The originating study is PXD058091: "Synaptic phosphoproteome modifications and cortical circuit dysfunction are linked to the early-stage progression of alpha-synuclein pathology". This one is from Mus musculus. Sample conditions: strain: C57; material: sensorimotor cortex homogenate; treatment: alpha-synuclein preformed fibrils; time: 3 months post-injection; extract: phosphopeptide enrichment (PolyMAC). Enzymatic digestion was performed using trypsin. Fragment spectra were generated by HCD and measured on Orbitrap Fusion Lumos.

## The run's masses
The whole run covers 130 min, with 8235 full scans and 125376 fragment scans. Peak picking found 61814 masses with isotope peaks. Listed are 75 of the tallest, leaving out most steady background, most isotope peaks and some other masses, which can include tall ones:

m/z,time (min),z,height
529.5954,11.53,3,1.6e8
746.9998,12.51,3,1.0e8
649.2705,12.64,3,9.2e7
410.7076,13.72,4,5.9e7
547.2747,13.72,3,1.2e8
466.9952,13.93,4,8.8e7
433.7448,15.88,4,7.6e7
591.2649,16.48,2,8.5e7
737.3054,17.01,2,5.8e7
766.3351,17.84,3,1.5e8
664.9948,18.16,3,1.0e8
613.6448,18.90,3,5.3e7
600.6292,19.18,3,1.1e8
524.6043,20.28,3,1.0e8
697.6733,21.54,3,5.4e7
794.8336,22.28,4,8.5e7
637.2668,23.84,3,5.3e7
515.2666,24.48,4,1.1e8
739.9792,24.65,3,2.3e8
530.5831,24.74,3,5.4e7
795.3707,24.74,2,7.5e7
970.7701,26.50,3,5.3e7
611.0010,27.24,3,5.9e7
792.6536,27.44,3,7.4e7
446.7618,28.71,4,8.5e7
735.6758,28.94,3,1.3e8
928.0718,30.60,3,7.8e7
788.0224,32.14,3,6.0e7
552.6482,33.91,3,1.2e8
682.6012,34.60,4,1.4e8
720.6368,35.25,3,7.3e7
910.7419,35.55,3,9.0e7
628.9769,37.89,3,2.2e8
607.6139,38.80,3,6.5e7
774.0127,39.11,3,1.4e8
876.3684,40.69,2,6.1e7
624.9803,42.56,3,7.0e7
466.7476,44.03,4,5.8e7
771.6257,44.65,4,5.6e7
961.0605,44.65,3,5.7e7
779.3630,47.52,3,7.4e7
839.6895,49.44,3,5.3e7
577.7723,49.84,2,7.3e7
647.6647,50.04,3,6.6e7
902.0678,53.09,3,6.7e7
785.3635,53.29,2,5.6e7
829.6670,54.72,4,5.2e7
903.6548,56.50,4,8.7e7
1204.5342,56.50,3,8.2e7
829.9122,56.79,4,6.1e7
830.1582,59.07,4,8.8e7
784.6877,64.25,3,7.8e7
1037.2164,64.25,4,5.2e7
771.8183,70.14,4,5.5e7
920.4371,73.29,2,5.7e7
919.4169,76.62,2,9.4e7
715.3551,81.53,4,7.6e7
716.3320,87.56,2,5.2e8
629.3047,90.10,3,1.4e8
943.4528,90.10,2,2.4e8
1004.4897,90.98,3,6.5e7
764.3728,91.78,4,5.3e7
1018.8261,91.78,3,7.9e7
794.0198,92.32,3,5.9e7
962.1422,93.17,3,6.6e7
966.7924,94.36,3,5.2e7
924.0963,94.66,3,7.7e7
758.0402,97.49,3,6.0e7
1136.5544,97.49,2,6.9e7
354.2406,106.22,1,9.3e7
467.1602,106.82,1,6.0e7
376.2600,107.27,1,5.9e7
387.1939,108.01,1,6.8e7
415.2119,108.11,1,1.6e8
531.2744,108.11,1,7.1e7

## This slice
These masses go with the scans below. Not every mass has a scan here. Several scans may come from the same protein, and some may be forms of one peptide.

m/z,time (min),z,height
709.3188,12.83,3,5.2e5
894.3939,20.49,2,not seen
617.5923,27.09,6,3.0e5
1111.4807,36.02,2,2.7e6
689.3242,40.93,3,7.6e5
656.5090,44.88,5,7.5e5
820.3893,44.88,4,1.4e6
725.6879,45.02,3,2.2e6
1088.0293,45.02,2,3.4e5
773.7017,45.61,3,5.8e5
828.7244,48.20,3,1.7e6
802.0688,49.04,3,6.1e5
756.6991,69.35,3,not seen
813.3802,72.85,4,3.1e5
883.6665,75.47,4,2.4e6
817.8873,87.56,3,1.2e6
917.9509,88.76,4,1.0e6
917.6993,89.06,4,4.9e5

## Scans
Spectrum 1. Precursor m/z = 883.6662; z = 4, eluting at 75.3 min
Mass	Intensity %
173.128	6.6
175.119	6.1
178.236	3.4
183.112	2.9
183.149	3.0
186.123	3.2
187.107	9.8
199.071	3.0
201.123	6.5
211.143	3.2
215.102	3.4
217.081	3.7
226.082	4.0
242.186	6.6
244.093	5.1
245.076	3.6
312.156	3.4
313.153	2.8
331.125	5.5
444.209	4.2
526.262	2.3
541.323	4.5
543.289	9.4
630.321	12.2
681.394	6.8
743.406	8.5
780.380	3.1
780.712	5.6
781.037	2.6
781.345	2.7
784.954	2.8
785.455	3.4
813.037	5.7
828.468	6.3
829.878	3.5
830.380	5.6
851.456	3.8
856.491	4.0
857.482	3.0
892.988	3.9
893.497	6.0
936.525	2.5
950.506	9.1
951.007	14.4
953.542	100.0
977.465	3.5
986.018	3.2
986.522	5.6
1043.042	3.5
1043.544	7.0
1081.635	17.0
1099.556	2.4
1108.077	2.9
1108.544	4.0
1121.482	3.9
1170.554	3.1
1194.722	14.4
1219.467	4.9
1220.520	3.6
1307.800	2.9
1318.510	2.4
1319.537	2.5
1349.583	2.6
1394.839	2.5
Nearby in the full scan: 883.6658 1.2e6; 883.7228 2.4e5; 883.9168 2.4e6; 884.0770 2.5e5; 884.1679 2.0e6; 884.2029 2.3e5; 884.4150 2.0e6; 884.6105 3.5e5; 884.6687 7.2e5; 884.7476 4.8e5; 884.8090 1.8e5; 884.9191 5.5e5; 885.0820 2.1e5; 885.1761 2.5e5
Fragment ions: 175.12 y1 +R, 543.29 y5, 630.32 y6 +S, 743.41 y7 +I, 856.49 y8 +L, 953.54 y9 +P, 1081.64 y10 +K, 541.32 y10^2+, 1194.72 y11 +L, 1307.80 y12 +I, 1394.84 y13 +S, 784.95 y15^2+ +SS, 828.47 y16^2+ +S, 892.99 y17^2+ +E, 950.51 y18^2+ +D, 986.02 y19^2+ +A, 1043.04 y20^2+ +N, 201.12 b2 +IS, 444.21 b4 +EN, 1318.51 b11, 526.26 y5-NH3, 936.53 y9-NH3, 183.11 b2-H2O, 312.16 b3-H2O, 1121.48 b10-H3PO4, 1349.58 b12-H3PO4, 173.13 a2, 183.15 int PL-CO, 187.11 int DV-CO, 199.07 int SE-H2O, 211.14 int PL, 215.10 int DV, 217.08 int SE, 226.08 int EN-H2O, 242.19 int LK, 244.09 int EN, 245.08 int DE, 331.13 int SEN, 785.46 y15^2+ M+1, 893.50 y17^2+ M+1, 951.01 y18^2+ M+1, 986.52 y19^2+ M+1, 1043.54 y20^2+ M+1
Match: ISENYS[Phospho]DKSDVENADESSSSILKPLISPAAER - 0.50 / ISENYSDKS[Phospho]DVENADESSSSILKPLISPAAER - 0.45
Positional isomers that this scan does not fully resolve.
Source protein: Electrogenic sodium bicarbonate cotransporter 1 (Slc4a4, O88343)

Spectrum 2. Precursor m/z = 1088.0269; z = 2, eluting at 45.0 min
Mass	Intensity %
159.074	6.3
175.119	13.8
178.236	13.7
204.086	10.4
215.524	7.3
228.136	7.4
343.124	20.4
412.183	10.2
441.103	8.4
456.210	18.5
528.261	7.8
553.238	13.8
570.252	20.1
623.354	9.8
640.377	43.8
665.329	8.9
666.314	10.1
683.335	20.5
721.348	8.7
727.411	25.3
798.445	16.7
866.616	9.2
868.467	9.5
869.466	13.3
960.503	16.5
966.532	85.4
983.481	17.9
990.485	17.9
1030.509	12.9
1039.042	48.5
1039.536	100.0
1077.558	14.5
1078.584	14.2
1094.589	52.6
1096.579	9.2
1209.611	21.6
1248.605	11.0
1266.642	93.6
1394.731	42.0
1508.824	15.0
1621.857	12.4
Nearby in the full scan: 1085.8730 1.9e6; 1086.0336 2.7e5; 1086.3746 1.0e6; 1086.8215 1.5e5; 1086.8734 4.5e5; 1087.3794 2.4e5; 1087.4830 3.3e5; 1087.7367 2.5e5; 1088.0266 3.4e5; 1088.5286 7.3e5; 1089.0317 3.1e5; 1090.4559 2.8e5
Fragment ions: 175.12 y1 +R, 640.38 y6, 727.41 y7 +S, 798.45 y8 +A, 966.53 y10 +PA, 1094.59 y11 +Q, 1209.61 y12 +D, 1266.64 y13 +G, 1394.73 y14 +K, 1621.86 y16 +NL, 159.07 b2 +SA, 441.10 b4 +S[Phospho]D, 623.35 y6-NH3, 1077.56 y11-NH3, 343.12 b4-H3PO4, 456.21 b5-H3PO4, 570.25 b6-H3PO4, 683.34 b7-H3PO4, 983.48 b10-H3PO4, 1039.04 precursor-H3PO4^2+, 412.18 int DQPA, 1039.54 precursor-H3PO4^2+ M+1
Match: SAS[Phospho]DINLKGDQPAASPGPTLR - 0.80 / S[Phospho]ASDINLKGDQPAASPGPTLR - 0.20
Positional isomers that this scan does not fully resolve.
Source protein: SH3 and multiple ankyrin repeat domains protein 3 (Shank3, Q4ACU6)

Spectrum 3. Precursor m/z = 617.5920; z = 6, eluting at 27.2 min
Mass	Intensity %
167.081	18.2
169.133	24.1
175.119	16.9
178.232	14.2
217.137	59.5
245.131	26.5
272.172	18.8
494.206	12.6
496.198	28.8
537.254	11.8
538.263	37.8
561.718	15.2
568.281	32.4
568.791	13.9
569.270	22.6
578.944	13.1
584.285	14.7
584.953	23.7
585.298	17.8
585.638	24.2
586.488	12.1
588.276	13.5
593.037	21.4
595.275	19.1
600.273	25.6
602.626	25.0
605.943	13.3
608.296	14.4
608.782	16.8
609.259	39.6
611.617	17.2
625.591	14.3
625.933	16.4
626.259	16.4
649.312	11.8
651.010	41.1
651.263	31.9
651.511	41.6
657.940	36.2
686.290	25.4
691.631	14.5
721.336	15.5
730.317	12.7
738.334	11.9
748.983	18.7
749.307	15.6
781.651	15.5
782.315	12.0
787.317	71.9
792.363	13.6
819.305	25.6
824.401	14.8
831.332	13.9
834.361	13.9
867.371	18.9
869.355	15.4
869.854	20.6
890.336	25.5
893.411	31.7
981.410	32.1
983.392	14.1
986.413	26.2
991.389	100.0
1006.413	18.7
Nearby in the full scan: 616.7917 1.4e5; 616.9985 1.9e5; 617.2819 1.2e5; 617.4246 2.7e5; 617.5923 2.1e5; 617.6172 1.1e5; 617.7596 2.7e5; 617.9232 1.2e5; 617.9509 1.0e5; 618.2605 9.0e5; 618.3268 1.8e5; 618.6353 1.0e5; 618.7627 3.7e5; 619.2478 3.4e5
Fragment ions: 175.12 y1 +R, 1006.41 y8, 686.29 y13^2+, 869.36 y17^2+, 625.59 y18^3+ +H, 986.41 y19^2+ +P, 657.94 y19^3+, 691.63 y20^3+ +T, 748.98 y22^3+ +GD, 787.32 y23^3+ +N[Deamidated], 537.25 b4, 738.33 b7 +SGG, 867.37 b8 +E, 981.41 b9 +N, 538.26 b4 M+1, 869.85 y17^2+ M+1
Match: KNMYSGGENVQMN[Deamidated]GDTPHDGGHGGGGHGDC[Carbamidomethyl]EELQR picked at isotope +2 - 0.80 / KNMYSGGENVQMNGDTPHDGGHGGGGHGDC[Carbamidomethyl]EELQR picked at isotope +3 - 0.05 / something else - 0.15
Either deamidation, or the instrument picked a heavier isotope.
Source protein: Electrogenic sodium bicarbonate cotransporter 1 (Slc4a4, O88343)

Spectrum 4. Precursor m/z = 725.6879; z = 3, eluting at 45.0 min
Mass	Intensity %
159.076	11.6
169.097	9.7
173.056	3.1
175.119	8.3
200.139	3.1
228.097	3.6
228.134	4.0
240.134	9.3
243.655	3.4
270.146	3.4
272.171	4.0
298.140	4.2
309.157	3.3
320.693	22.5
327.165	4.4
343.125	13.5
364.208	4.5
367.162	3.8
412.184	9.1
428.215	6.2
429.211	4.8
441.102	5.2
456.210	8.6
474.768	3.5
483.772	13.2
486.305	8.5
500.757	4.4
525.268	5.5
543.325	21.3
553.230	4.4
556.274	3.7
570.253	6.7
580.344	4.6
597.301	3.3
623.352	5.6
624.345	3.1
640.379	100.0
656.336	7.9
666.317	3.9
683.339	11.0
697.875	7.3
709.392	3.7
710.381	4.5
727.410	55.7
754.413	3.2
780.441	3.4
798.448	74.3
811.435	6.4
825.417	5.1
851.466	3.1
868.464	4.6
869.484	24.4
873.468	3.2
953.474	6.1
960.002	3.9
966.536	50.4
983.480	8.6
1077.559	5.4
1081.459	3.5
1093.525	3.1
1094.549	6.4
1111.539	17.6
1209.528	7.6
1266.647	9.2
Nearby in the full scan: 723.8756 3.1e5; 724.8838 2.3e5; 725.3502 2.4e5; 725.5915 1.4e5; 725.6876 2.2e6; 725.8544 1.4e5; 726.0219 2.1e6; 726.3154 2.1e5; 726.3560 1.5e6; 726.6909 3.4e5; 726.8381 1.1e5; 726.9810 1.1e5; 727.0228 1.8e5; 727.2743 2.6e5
Fragment ions: 175.12 y1 +R, 486.31 y4 +PTL, 243.66 y4^2+, 543.33 y5 +G, 640.38 y6 +P, 320.69 y6^2+, 727.41 y7 +S, 364.21 y7^2+, 798.45 y8 +A, 869.48 y9 +A, 966.54 y10 +P, 483.77 y10^2+, 1266.65 y13 +GDQ, 697.88 y14^2+ +K, 754.41 y15^2+ +L, 811.44 y16^2+ +N, 159.08 b2 +SA, 441.10 b4 +S[Phospho]D, 1081.46 b10, 1209.53 b11 +Q, 623.35 y6-NH3, 709.39 y7-H2O, 710.38 y7-NH3, 780.44 y8-H2O, 851.47 y9-H2O, 474.77 y10-H2O^2+, 1077.56 y11-NH3, 960.00 y19-H3PO4^2+, 228.10 b3-H3PO4, 343.13 b4-H3PO4, 456.21 b5-H3PO4, 570.25 b6-H3PO4, 683.34 b7-H3PO4, 983.48 b10-H3PO4, 1111.54 b11-H3PO4, 556.27 b11-H3PO4^2+, 169.10 int PA, 173.06 int GD, 200.14 int IN-CO, 228.13 int IN, 240.13 int PAA, 327.17 int PAAS, 412.18 int DQPA, 429.21 int KGDQ
Match: SAS[Phospho]DINLKGDQPAASPGPTLR - 0.98
Source protein: SH3 and multiple ankyrin repeat domains protein 3 (Shank3, Q4ACU6)

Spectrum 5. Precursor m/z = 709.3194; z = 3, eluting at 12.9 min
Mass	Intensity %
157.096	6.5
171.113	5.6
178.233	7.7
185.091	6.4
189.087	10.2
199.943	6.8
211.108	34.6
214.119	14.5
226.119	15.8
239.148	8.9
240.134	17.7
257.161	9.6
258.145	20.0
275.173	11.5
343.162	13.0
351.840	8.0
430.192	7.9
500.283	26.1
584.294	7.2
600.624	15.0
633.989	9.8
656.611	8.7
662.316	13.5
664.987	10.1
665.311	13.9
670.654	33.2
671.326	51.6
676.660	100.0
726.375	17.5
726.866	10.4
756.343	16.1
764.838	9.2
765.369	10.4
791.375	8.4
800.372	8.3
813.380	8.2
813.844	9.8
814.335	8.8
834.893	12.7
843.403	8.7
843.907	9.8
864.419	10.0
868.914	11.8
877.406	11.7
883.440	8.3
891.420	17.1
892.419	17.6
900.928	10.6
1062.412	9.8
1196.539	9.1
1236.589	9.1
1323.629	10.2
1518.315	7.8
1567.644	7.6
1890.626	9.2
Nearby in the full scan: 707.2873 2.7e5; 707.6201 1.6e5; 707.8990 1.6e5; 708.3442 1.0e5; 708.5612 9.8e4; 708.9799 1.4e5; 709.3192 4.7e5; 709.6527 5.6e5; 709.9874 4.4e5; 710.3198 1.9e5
Fragment ions: 275.17 y2 +QK, 500.28 y4 +PQ, 726.38 y6 +PE, 343.16 b3 +[Acetyl]-SVN, 430.19 b4 +S, 813.84 b14^2+, 257.16 y2-H2O, 258.15 y2-NH3, 584.29 y10-H3PO4^2+, 671.33 y12-H3PO4^2+, 843.40 y15-H3PO4^2+, 211.11 b2-H2O, 756.34 b7-H2O, 764.84 b14-H3PO4^2+, 813.38 b15-H3PO4^2+, 877.41 b16-H3PO4^2+, 676.66 precursor-H3PO4^3+, 214.12 int VN, 226.12 int PQ, 843.91 y15-H3PO4^2+ M+1
Match: [Acetyl]-SVNSEKSSSS[Phospho]ERPEPQQK - 0.40 / [Acetyl]-SVNSEKSSS[Phospho]SERPEPQQK - 0.35 / [Acetyl]-SVNSEKS[Phospho]SSSERPEPQQK - 0.05 / [Acetyl]-SVNSEKSS[Phospho]SSERPEPQQK - 0.05
Positional isomers that this scan does not fully resolve.
Source protein: SRSF protein kinase 2 (Srpk2, O54781)

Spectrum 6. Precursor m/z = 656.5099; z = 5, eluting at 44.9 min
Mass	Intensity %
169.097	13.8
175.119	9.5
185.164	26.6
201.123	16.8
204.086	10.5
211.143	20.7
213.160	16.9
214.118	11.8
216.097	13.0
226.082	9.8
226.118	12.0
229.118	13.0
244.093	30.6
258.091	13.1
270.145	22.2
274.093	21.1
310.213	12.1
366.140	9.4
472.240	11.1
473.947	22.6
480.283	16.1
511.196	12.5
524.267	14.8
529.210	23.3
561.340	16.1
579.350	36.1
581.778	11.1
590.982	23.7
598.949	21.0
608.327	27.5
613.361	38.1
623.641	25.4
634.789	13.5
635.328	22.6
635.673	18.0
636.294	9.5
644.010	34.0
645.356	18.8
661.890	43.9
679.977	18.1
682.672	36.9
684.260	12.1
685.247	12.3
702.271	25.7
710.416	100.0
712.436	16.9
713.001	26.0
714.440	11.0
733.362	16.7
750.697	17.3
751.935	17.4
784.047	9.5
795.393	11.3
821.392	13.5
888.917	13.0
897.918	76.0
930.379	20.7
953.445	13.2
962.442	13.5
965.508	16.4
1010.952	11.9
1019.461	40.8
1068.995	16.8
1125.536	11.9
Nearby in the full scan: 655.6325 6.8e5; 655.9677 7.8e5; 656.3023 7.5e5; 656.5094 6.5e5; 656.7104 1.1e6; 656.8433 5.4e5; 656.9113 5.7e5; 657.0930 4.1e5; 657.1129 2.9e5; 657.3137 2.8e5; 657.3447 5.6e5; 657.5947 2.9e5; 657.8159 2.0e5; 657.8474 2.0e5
Fragment ions: 226.12 y5^3+, 733.36 y6 +G, 524.27 y9^2+ +GEK, 581.78 y10^2+ +D, 897.92 y15^2+, 598.95 y15^3+, 962.44 y16^2+ +E, 1019.46 y17^2+ +N, 679.98 y17^3+, 1069.00 y18^2+ +V, 713.00 y18^3+, 1125.54 y19^2+ +L, 750.70 y19^3+, 244.09 b2 +NE, 702.27 b8, 930.38 b10 +VE, 888.92 y15-H2O^2+, 1010.95 y17-NH3^2+, 226.08 b2-H2O, 684.26 b8-H2O, 685.25 b8-NH3, 216.10 a2
Match: NETGGGEGVEVLVNEPYEKDDGEKGQYTHK - 0.90
Source protein: Phosphatidylinositol transfer protein alpha isoform (Pitpna, P53810)

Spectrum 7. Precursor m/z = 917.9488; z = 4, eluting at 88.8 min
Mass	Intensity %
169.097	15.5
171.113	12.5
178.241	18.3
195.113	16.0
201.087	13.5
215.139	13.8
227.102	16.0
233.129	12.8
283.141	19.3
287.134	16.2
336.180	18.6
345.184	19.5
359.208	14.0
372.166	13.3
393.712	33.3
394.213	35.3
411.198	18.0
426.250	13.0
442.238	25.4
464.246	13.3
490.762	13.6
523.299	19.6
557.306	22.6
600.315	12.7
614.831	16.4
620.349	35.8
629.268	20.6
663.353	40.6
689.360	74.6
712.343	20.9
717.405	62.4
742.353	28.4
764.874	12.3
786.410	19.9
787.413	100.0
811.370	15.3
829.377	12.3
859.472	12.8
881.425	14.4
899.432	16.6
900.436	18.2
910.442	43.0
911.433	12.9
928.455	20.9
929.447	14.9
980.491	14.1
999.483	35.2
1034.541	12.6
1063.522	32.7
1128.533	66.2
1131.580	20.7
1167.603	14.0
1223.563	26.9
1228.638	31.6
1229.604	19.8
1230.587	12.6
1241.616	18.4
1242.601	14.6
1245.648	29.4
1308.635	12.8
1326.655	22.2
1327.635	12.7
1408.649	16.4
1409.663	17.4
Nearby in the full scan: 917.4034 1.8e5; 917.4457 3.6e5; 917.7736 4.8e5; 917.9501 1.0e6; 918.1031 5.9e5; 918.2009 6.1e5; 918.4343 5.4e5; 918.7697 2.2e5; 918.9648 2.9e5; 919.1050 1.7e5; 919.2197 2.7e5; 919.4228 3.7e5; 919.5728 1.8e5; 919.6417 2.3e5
Fragment ions: 426.25 y4, 523.30 y5 +P, 620.35 y6 +P, 717.41 y7 +P, 359.21 y7^2+, 712.34 y13^2+, 171.11 b2 +GI, 859.47 b9, 393.71 y8-H3PO4^2+, 1034.54 y10-H3PO4, 1131.58 y11-H3PO4, 1228.64 y12-H3PO4, 1308.64 y12-H2O, 614.83 y12-H3PO4^2+, 663.35 y13-H3PO4^2+, 557.31 int PPPPPA, 394.21 y8-H3PO4^2+ M+1
Match: GIPPPPQTAPPPPPAPYYFDSGPPPTFS[Phospho]PPPPPGR picked at isotope +1 - 0.75 / GIPPPPQTAPPPPPAPYYFDSGPPPT[Phospho]FSPPPPPGR picked at isotope +1 - 0.15
Positional isomers that this scan does not fully resolve.
Source protein: SH3 and multiple ankyrin repeat domains protein 3 (Shank3, Q4ACU6)

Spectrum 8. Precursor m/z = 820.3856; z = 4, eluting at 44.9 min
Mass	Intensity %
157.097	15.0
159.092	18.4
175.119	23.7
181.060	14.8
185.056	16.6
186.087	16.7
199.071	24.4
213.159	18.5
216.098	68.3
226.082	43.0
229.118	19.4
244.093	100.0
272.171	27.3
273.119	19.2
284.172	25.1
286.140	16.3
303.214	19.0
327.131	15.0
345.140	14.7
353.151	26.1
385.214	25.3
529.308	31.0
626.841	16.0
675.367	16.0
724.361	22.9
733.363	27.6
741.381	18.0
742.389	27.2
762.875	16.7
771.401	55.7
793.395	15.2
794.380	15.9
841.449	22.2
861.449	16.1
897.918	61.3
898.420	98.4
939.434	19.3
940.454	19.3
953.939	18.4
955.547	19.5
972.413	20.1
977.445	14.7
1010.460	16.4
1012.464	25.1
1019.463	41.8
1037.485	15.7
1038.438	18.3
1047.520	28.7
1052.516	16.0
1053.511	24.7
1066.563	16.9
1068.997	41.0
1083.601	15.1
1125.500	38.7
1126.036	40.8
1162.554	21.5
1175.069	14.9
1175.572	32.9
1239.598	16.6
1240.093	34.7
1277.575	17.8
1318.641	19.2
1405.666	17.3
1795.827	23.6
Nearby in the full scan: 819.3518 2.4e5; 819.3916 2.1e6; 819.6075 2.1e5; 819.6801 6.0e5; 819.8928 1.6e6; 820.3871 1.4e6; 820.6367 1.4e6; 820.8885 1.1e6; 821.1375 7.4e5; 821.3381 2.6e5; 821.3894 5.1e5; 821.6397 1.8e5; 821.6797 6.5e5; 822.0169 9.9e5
The same neutral mass as scan 6, in a different charge state and at about the same time. Shared peaks include scan 6's b2, y6, y15^2+, y17^2+ and y18^2+.
Fragment ions: 284.17 y2 +HK, 733.36 y6, 861.45 y7 +K, 1047.52 y9 +GE, 1162.55 y10 +D, 1277.58 y11 +D, 1405.67 y12 +K, 897.92 y15^2+ +PYE, 1019.46 y17^2+ +NE, 1069.00 y18^2+ +V, 1175.07 y20^2+ +VL, 1239.60 y21^2+ +E, 244.09 b2 +NE, 345.14 b3 +T, 1010.46 y17-H2O^2+, 226.08 b2-H2O, 327.13 b3-H2O, 1125.50 b12-NH3, 216.10 a2, 157.10 int GV, 186.09 int GQ, 213.16 int VL, 229.12 int VE, 273.12 int TGGG, 286.14 int EGV, 898.42 y15^2+ M+1, 1175.57 y20^2+ M+1, 1240.09 y21^2+ M+1
Match: NETGGGEGVEVLVNEPYEKDDGEKGQYTHK - 0.99
Source protein: Phosphatidylinositol transfer protein alpha isoform (Pitpna, P53810)

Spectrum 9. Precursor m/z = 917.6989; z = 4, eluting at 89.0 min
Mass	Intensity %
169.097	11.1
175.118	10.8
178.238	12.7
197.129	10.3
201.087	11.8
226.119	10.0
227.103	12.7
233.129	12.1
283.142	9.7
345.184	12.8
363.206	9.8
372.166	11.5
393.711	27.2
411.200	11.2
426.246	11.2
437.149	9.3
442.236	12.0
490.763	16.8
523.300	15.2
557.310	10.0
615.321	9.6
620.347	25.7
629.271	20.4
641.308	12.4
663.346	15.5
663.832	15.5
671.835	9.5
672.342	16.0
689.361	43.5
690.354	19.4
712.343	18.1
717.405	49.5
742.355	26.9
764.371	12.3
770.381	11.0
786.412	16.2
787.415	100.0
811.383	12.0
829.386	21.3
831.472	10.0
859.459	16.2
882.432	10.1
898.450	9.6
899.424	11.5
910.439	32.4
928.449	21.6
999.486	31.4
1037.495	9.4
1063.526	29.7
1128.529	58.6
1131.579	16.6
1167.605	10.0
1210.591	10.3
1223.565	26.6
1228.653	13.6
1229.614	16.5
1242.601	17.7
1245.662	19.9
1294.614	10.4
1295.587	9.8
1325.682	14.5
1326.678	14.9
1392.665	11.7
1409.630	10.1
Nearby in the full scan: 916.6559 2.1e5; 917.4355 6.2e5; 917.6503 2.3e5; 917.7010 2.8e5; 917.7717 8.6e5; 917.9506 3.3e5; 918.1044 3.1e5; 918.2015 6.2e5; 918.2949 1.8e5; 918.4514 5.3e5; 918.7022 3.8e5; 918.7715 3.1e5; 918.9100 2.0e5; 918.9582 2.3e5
Fragment ions: 175.12 y1 +R, 426.25 y4 +PPG, 523.30 y5 +P, 620.35 y6 +P, 717.41 y7 +P, 712.34 y13^2+, 859.46 b9, 393.71 y8-H3PO4^2+, 1131.58 y11-H3PO4, 1228.65 y12-H3PO4, 1325.68 y13-H3PO4, 663.35 y13-H3PO4^2+, 1210.59 y23-H3PO4^2+, 831.47 a9, 557.31 int PPPPPA, 1326.68 y13-H3PO4 M+1
Match: GIPPPPQTAPPPPPAPYYFDSGPPPTFS[Phospho]PPPPPGR - 0.90
Source protein: SH3 and multiple ankyrin repeat domains protein 3 (Shank3, Q4ACU6)
Likely interfering peptide: AYHEQLSVAEITNAC[Carbamidomethyl]FEPANQMVK, charge 3, m/z 917.44; its peaks: 372.17 b3, 629.27 b5, 742.36 b6, 787.42 y7, 829.39 b7, 928.45 b8, 999.49 b9, 1063.53 y9, 1128.53 b10

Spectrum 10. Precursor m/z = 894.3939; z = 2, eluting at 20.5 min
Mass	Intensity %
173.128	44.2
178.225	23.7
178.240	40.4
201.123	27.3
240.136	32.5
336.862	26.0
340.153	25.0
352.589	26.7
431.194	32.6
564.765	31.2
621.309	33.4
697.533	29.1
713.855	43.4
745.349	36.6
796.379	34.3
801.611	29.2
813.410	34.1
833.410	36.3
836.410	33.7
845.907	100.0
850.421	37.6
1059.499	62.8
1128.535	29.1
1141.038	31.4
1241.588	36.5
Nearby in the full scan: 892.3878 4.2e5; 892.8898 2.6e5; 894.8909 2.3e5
Fragment ions: 833.41 y7, 1059.50 y9 +PE, 201.12 b2 +TV, 1128.54 y10-H3PO4, 564.77 y10-H3PO4^2+, 1241.59 y11-H3PO4, 621.31 y11-H3PO4^2+, 745.35 y13-H3PO4^2+, 431.19 b4-H2O, 173.13 a2
Match: TVTM[Oxidation]IS[Phospho]PEDEQKGEK - 0.90
Source protein: Uncharacterized protein KIAA0513 (Kiaa0513, Q8R0A7)

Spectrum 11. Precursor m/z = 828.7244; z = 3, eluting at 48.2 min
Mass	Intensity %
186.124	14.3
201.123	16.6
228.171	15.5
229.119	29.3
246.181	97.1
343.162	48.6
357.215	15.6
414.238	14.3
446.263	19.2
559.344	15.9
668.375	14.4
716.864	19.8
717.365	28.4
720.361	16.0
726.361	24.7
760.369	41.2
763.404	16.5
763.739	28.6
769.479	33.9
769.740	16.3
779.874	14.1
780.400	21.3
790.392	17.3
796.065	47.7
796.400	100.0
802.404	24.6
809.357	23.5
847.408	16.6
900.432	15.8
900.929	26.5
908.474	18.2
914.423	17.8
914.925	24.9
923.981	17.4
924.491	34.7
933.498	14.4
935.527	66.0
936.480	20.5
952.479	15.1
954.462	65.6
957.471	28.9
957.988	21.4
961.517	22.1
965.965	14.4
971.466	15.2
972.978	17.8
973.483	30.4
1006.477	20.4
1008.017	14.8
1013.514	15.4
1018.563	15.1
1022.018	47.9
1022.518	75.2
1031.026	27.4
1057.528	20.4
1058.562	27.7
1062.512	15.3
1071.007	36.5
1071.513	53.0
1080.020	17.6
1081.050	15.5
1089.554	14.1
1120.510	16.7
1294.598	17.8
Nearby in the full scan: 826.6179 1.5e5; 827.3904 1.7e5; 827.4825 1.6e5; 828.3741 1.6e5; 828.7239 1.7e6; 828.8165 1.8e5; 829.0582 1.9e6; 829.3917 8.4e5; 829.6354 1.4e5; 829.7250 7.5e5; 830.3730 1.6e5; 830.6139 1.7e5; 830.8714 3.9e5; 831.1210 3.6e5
Fragment ions: 246.18 y2 +VK, 446.26 y4 +AE, 559.34 y5 +L, 769.48 y7 +PI, 936.48 y8 +S[Phospho], 716.86 y12^2+, 1071.51 y18^2+, 229.12 b2 +LD, 343.16 b3 +N, 228.17 y2-H2O, 357.22 y3-H2O, 972.98 y17-H3PO4^2+, 1022.52 y18-H3PO4^2+, 954.46 b9-H3PO4, 1294.60 b12-H3PO4, 809.36 b14-H3PO4^2+, 914.42 b16-H3PO4^2+, 1006.48 b18-H3PO4^2+, 1071.01 b19-H3PO4^2+, 201.12 a2, 796.07 precursor-H3PO4^3+, 717.37 y12^2+ M+1, 796.40 precursor-H3PO4^3+ M+1, 914.93 b16-H3PO4^2+ M+1, 973.48 y17-H3PO4^2+ M+1
Match: LDNVGETRS[Phospho]PQDRS[Phospho]PILAEVK - 0.90 / LDNVGET[Phospho]RSPQDRS[Phospho]PILAEVK - 0.05
Positional isomers that this scan does not fully resolve.
Source protein: Voltage-gated delayed rectifier potassium channel KCNH1 (Kcnh1, Q60603)

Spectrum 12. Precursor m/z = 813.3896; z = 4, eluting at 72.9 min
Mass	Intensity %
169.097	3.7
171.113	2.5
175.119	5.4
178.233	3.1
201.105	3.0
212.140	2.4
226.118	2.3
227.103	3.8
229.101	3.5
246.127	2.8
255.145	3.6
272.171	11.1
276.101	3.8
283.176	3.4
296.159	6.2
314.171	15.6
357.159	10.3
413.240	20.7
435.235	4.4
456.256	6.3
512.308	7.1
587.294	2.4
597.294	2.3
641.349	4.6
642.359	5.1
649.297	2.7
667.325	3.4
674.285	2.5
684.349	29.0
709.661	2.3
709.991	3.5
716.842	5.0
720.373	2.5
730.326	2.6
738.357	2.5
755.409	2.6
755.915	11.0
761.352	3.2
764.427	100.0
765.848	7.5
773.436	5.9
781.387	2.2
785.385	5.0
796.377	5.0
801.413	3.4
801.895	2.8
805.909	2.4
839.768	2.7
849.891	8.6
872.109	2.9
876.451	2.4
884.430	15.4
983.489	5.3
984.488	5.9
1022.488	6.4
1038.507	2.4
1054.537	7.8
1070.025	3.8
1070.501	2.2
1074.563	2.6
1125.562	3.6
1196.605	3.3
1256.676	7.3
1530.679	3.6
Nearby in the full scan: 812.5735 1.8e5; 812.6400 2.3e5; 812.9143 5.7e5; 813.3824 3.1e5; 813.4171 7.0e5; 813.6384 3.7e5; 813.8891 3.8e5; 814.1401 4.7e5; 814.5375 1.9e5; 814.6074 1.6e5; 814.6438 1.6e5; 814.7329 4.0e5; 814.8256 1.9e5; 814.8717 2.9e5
Fragment ions: 175.12 y1 +R, 272.17 y2 +P, 456.26 y4 +PS, 587.29 y5 +M, 684.35 y6 +P, 884.43 y8 +AE, 983.49 y9 +V, 1054.54 y10 +A, 1125.56 y11 +A, 1196.61 y12 +A, 171.11 b2 +LG, 785.39 b7, 730.33 b13^2+, 1530.68 b14 +A, 765.85 b14^2+, 849.89 b16^2+ +PA, 255.15 y2-NH3, 667.33 y6-NH3, 1022.49 b10-H3PO4, 296.16 int ELA-H2O, 314.17 int ELA, 357.16 int PMQ, 984.49 y9 M+1
Match: LGAEEERPGT[Phospho]PELAPAPMQAAAVAEPMPSPR - 0.99
Source protein: SH3 and multiple ankyrin repeat domains protein 3 (Shank3, Q4ACU6)

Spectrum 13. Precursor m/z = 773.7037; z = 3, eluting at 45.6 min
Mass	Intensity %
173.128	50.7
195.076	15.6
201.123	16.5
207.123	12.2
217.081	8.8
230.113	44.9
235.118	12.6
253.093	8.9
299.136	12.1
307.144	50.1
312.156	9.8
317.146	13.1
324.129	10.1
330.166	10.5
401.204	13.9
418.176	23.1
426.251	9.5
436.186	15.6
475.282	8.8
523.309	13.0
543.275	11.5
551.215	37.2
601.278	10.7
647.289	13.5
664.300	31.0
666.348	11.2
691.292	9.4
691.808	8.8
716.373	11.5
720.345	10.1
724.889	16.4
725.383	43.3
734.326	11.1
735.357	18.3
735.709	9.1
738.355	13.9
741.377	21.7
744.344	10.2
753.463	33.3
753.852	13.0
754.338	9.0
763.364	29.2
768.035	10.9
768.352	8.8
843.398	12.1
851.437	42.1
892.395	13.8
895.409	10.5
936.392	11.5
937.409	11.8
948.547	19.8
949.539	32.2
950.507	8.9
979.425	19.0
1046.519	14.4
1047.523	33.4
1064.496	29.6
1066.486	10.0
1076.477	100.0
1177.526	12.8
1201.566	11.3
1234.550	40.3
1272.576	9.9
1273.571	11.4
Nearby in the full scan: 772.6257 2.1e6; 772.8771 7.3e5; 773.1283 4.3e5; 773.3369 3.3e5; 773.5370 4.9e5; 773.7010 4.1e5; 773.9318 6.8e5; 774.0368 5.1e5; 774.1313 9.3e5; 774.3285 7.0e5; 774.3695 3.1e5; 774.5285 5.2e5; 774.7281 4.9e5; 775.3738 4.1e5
Fragment ions: 647.29 y5, 734.33 y6 +S, 892.40 y8 +SA, 979.43 y9 +S, 1076.48 y10 +P, 1177.53 y11 +T, 1234.55 y12 +G, 738.36 b6, 851.44 b7 +L, 543.28 b9^2+ +PH, 720.35 b6-H2O, 753.46 b7-H3PO4
Match: S[Phospho]RSLTLLPHGTPSSASPC[Carbamidomethyl]SQR - 0.75 / SRS[Phospho]LTLLPHGTPSSASPC[Carbamidomethyl]SQR - 0.20
Positional isomers that this scan does not fully resolve.
Source protein: Oxysterol-binding protein-related protein 10 (Osbpl10, S4R1M9)

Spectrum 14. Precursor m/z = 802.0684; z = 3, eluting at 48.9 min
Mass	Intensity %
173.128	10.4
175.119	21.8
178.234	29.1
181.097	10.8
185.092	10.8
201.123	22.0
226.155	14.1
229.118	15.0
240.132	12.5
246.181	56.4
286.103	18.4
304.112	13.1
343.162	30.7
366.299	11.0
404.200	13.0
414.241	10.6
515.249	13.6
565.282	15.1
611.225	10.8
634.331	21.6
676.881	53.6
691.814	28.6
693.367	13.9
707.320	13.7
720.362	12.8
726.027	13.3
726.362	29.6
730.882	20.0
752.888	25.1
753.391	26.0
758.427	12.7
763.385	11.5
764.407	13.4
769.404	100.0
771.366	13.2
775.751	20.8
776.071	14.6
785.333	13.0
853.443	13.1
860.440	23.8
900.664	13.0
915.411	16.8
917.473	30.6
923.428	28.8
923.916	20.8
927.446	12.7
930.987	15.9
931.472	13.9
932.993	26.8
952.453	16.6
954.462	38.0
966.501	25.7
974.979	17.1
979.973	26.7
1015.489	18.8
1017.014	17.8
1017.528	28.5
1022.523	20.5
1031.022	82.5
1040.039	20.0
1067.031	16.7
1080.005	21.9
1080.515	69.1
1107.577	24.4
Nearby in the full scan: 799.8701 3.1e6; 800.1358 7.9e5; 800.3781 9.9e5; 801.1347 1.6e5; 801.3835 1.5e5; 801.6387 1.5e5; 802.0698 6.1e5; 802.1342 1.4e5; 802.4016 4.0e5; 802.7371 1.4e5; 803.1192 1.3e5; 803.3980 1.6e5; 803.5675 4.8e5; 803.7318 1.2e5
Relative to scan 11, the neutral mass is about 79.97 Da lighter. The peaks in common include scan 11's b2, b3 and y2. Shifted by that mass, divided by the ion's charge: that scan's y12^2+ to 676.88.
Fragment ions: 246.18 y2 +VK, 676.88 y12^2+, 726.03 y19^3+, 229.12 b2 +LD, 343.16 b3 +N, 923.43 b16^2+, 979.97 b17^2+ +L, 1015.49 b18^2+ +A, 1080.01 b19^2+ +E, 932.99 y17-H3PO4^2+, 1022.52 y18-H2O^2+, 954.46 b9-H3PO4, 930.99 b17-H3PO4^2+, 966.50 b18-H3PO4^2+, 1031.02 b19-H3PO4^2+, 201.12 a2, 769.40 precursor-H3PO4^3+, 185.09 int SP, 726.36 y19^3+ M+1
Match: LDNVGETRS[Phospho]PQDRSPILAEVK - 0.85 / something else - 0.15
Source protein: Voltage-gated delayed rectifier potassium channel KCNH1 (Kcnh1, Q60603)

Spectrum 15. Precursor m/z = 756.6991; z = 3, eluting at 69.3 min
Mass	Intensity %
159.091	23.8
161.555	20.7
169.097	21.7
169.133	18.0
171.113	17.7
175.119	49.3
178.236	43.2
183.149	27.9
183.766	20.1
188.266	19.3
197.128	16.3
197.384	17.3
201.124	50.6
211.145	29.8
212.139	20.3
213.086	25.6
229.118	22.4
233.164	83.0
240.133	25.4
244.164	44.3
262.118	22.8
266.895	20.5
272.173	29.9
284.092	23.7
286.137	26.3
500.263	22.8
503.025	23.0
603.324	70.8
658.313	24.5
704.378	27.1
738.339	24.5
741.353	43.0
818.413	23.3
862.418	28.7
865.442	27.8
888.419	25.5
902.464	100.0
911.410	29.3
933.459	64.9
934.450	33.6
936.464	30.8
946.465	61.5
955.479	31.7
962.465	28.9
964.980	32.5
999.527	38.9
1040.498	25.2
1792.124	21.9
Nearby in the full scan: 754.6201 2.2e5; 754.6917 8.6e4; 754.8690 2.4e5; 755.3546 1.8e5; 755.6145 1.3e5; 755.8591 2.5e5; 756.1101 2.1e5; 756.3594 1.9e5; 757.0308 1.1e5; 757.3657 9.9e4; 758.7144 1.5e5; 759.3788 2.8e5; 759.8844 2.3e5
Fragment ions: 175.12 y1 +R, 272.17 y2 +P, 603.32 y5 +PSF, 704.38 y6 +T, 902.46 y8 +PT, 999.53 y9 +P, 500.26 y9^2+, 955.48 y18-H3PO4^2+, 233.16 a2, 286.14 int TSP
Match: IFPDRLS[Phospho]GDTSPPTTPSFPR - 0.45 / IFPDRLSGDTS[Phospho]PPTTPSFPR - 0.30 / IFPDRLSGDT[Phospho]SPPTTPSFPR - 0.10
Positional isomers that this scan does not fully resolve.
Source protein: Lethal(3)malignant brain tumor-like protein 3 (L3mbtl3, Q8BLB7)

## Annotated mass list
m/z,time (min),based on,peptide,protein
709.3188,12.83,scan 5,[Acetyl]-SVNSEKSSSS[Phospho]ERPEPQQK (site uncertain),Srpk2
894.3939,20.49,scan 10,TVTM[Oxidation]IS[Phospho]PEDEQKGEK,Kiaa0513
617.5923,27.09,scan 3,KNMYSGGENVQMN[Deamidated]GDTPHDGGHGGGGHGDC[Carbamidomethyl]EELQR picked at isotope +2 (uncertain),Slc4a4
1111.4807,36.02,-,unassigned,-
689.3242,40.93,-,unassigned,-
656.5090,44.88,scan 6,NETGGGEGVEVLVNEPYEKDDGEKGQYTHK,Pitpna
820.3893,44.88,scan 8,NETGGGEGVEVLVNEPYEKDDGEKGQYTHK,Pitpna
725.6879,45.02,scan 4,SAS[Phospho]DINLKGDQPAASPGPTLR,Shank3
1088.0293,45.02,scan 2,SAS[Phospho]DINLKGDQPAASPGPTLR (site uncertain),Shank3
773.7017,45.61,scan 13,S[Phospho]RSLTLLPHGTPSSASPC[Carbamidomethyl]SQR (site uncertain),Osbpl10
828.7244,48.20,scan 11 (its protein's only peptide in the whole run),LDNVGETRS[Phospho]PQDRS[Phospho]PILAEVK (site uncertain),Kcnh1 (rests on one peptide)
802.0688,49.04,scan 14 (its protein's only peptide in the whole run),LDNVGETRS[Phospho]PQDRSPILAEVK,Kcnh1 (rests on one peptide)
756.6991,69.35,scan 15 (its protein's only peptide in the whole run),IFPDRLS[Phospho]GDTSPPTTPSFPR (site uncertain),L3mbtl3 (rests on one peptide)
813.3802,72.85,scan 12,LGAEEERPGT[Phospho]PELAPAPMQAAAVAEPMPSPR,Shank3
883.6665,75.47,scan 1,ISENYS[Phospho]DKSDVENADESSSSILKPLISPAAER (site uncertain),Slc4a4
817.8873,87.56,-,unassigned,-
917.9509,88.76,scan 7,GIPPPPQTAPPPPPAPYYFDSGPPPTFS[Phospho]PPPPPGR picked at isotope +1 (site uncertain),Shank3
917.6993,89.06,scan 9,GIPPPPQTAPPPPPAPYYFDSGPPPTFS[Phospho]PPPPPGR,Shank3

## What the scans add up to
- Scans 1 and 3: 2 peptides of Electrogenic sodium bicarbonate cotransporter 1 (Slc4a4, O88343). These scans cover residues 60-91 and 404-438 of its 1079 residues.
- Scans 2, 4, 7, 9 and 12: 3 peptides of SH3 and multiple ankyrin repeat domains protein 3 (Shank3, Q4ACU6). These scans cover residues 373-393, 811-845 and 1225-1255 of its 1730 residues.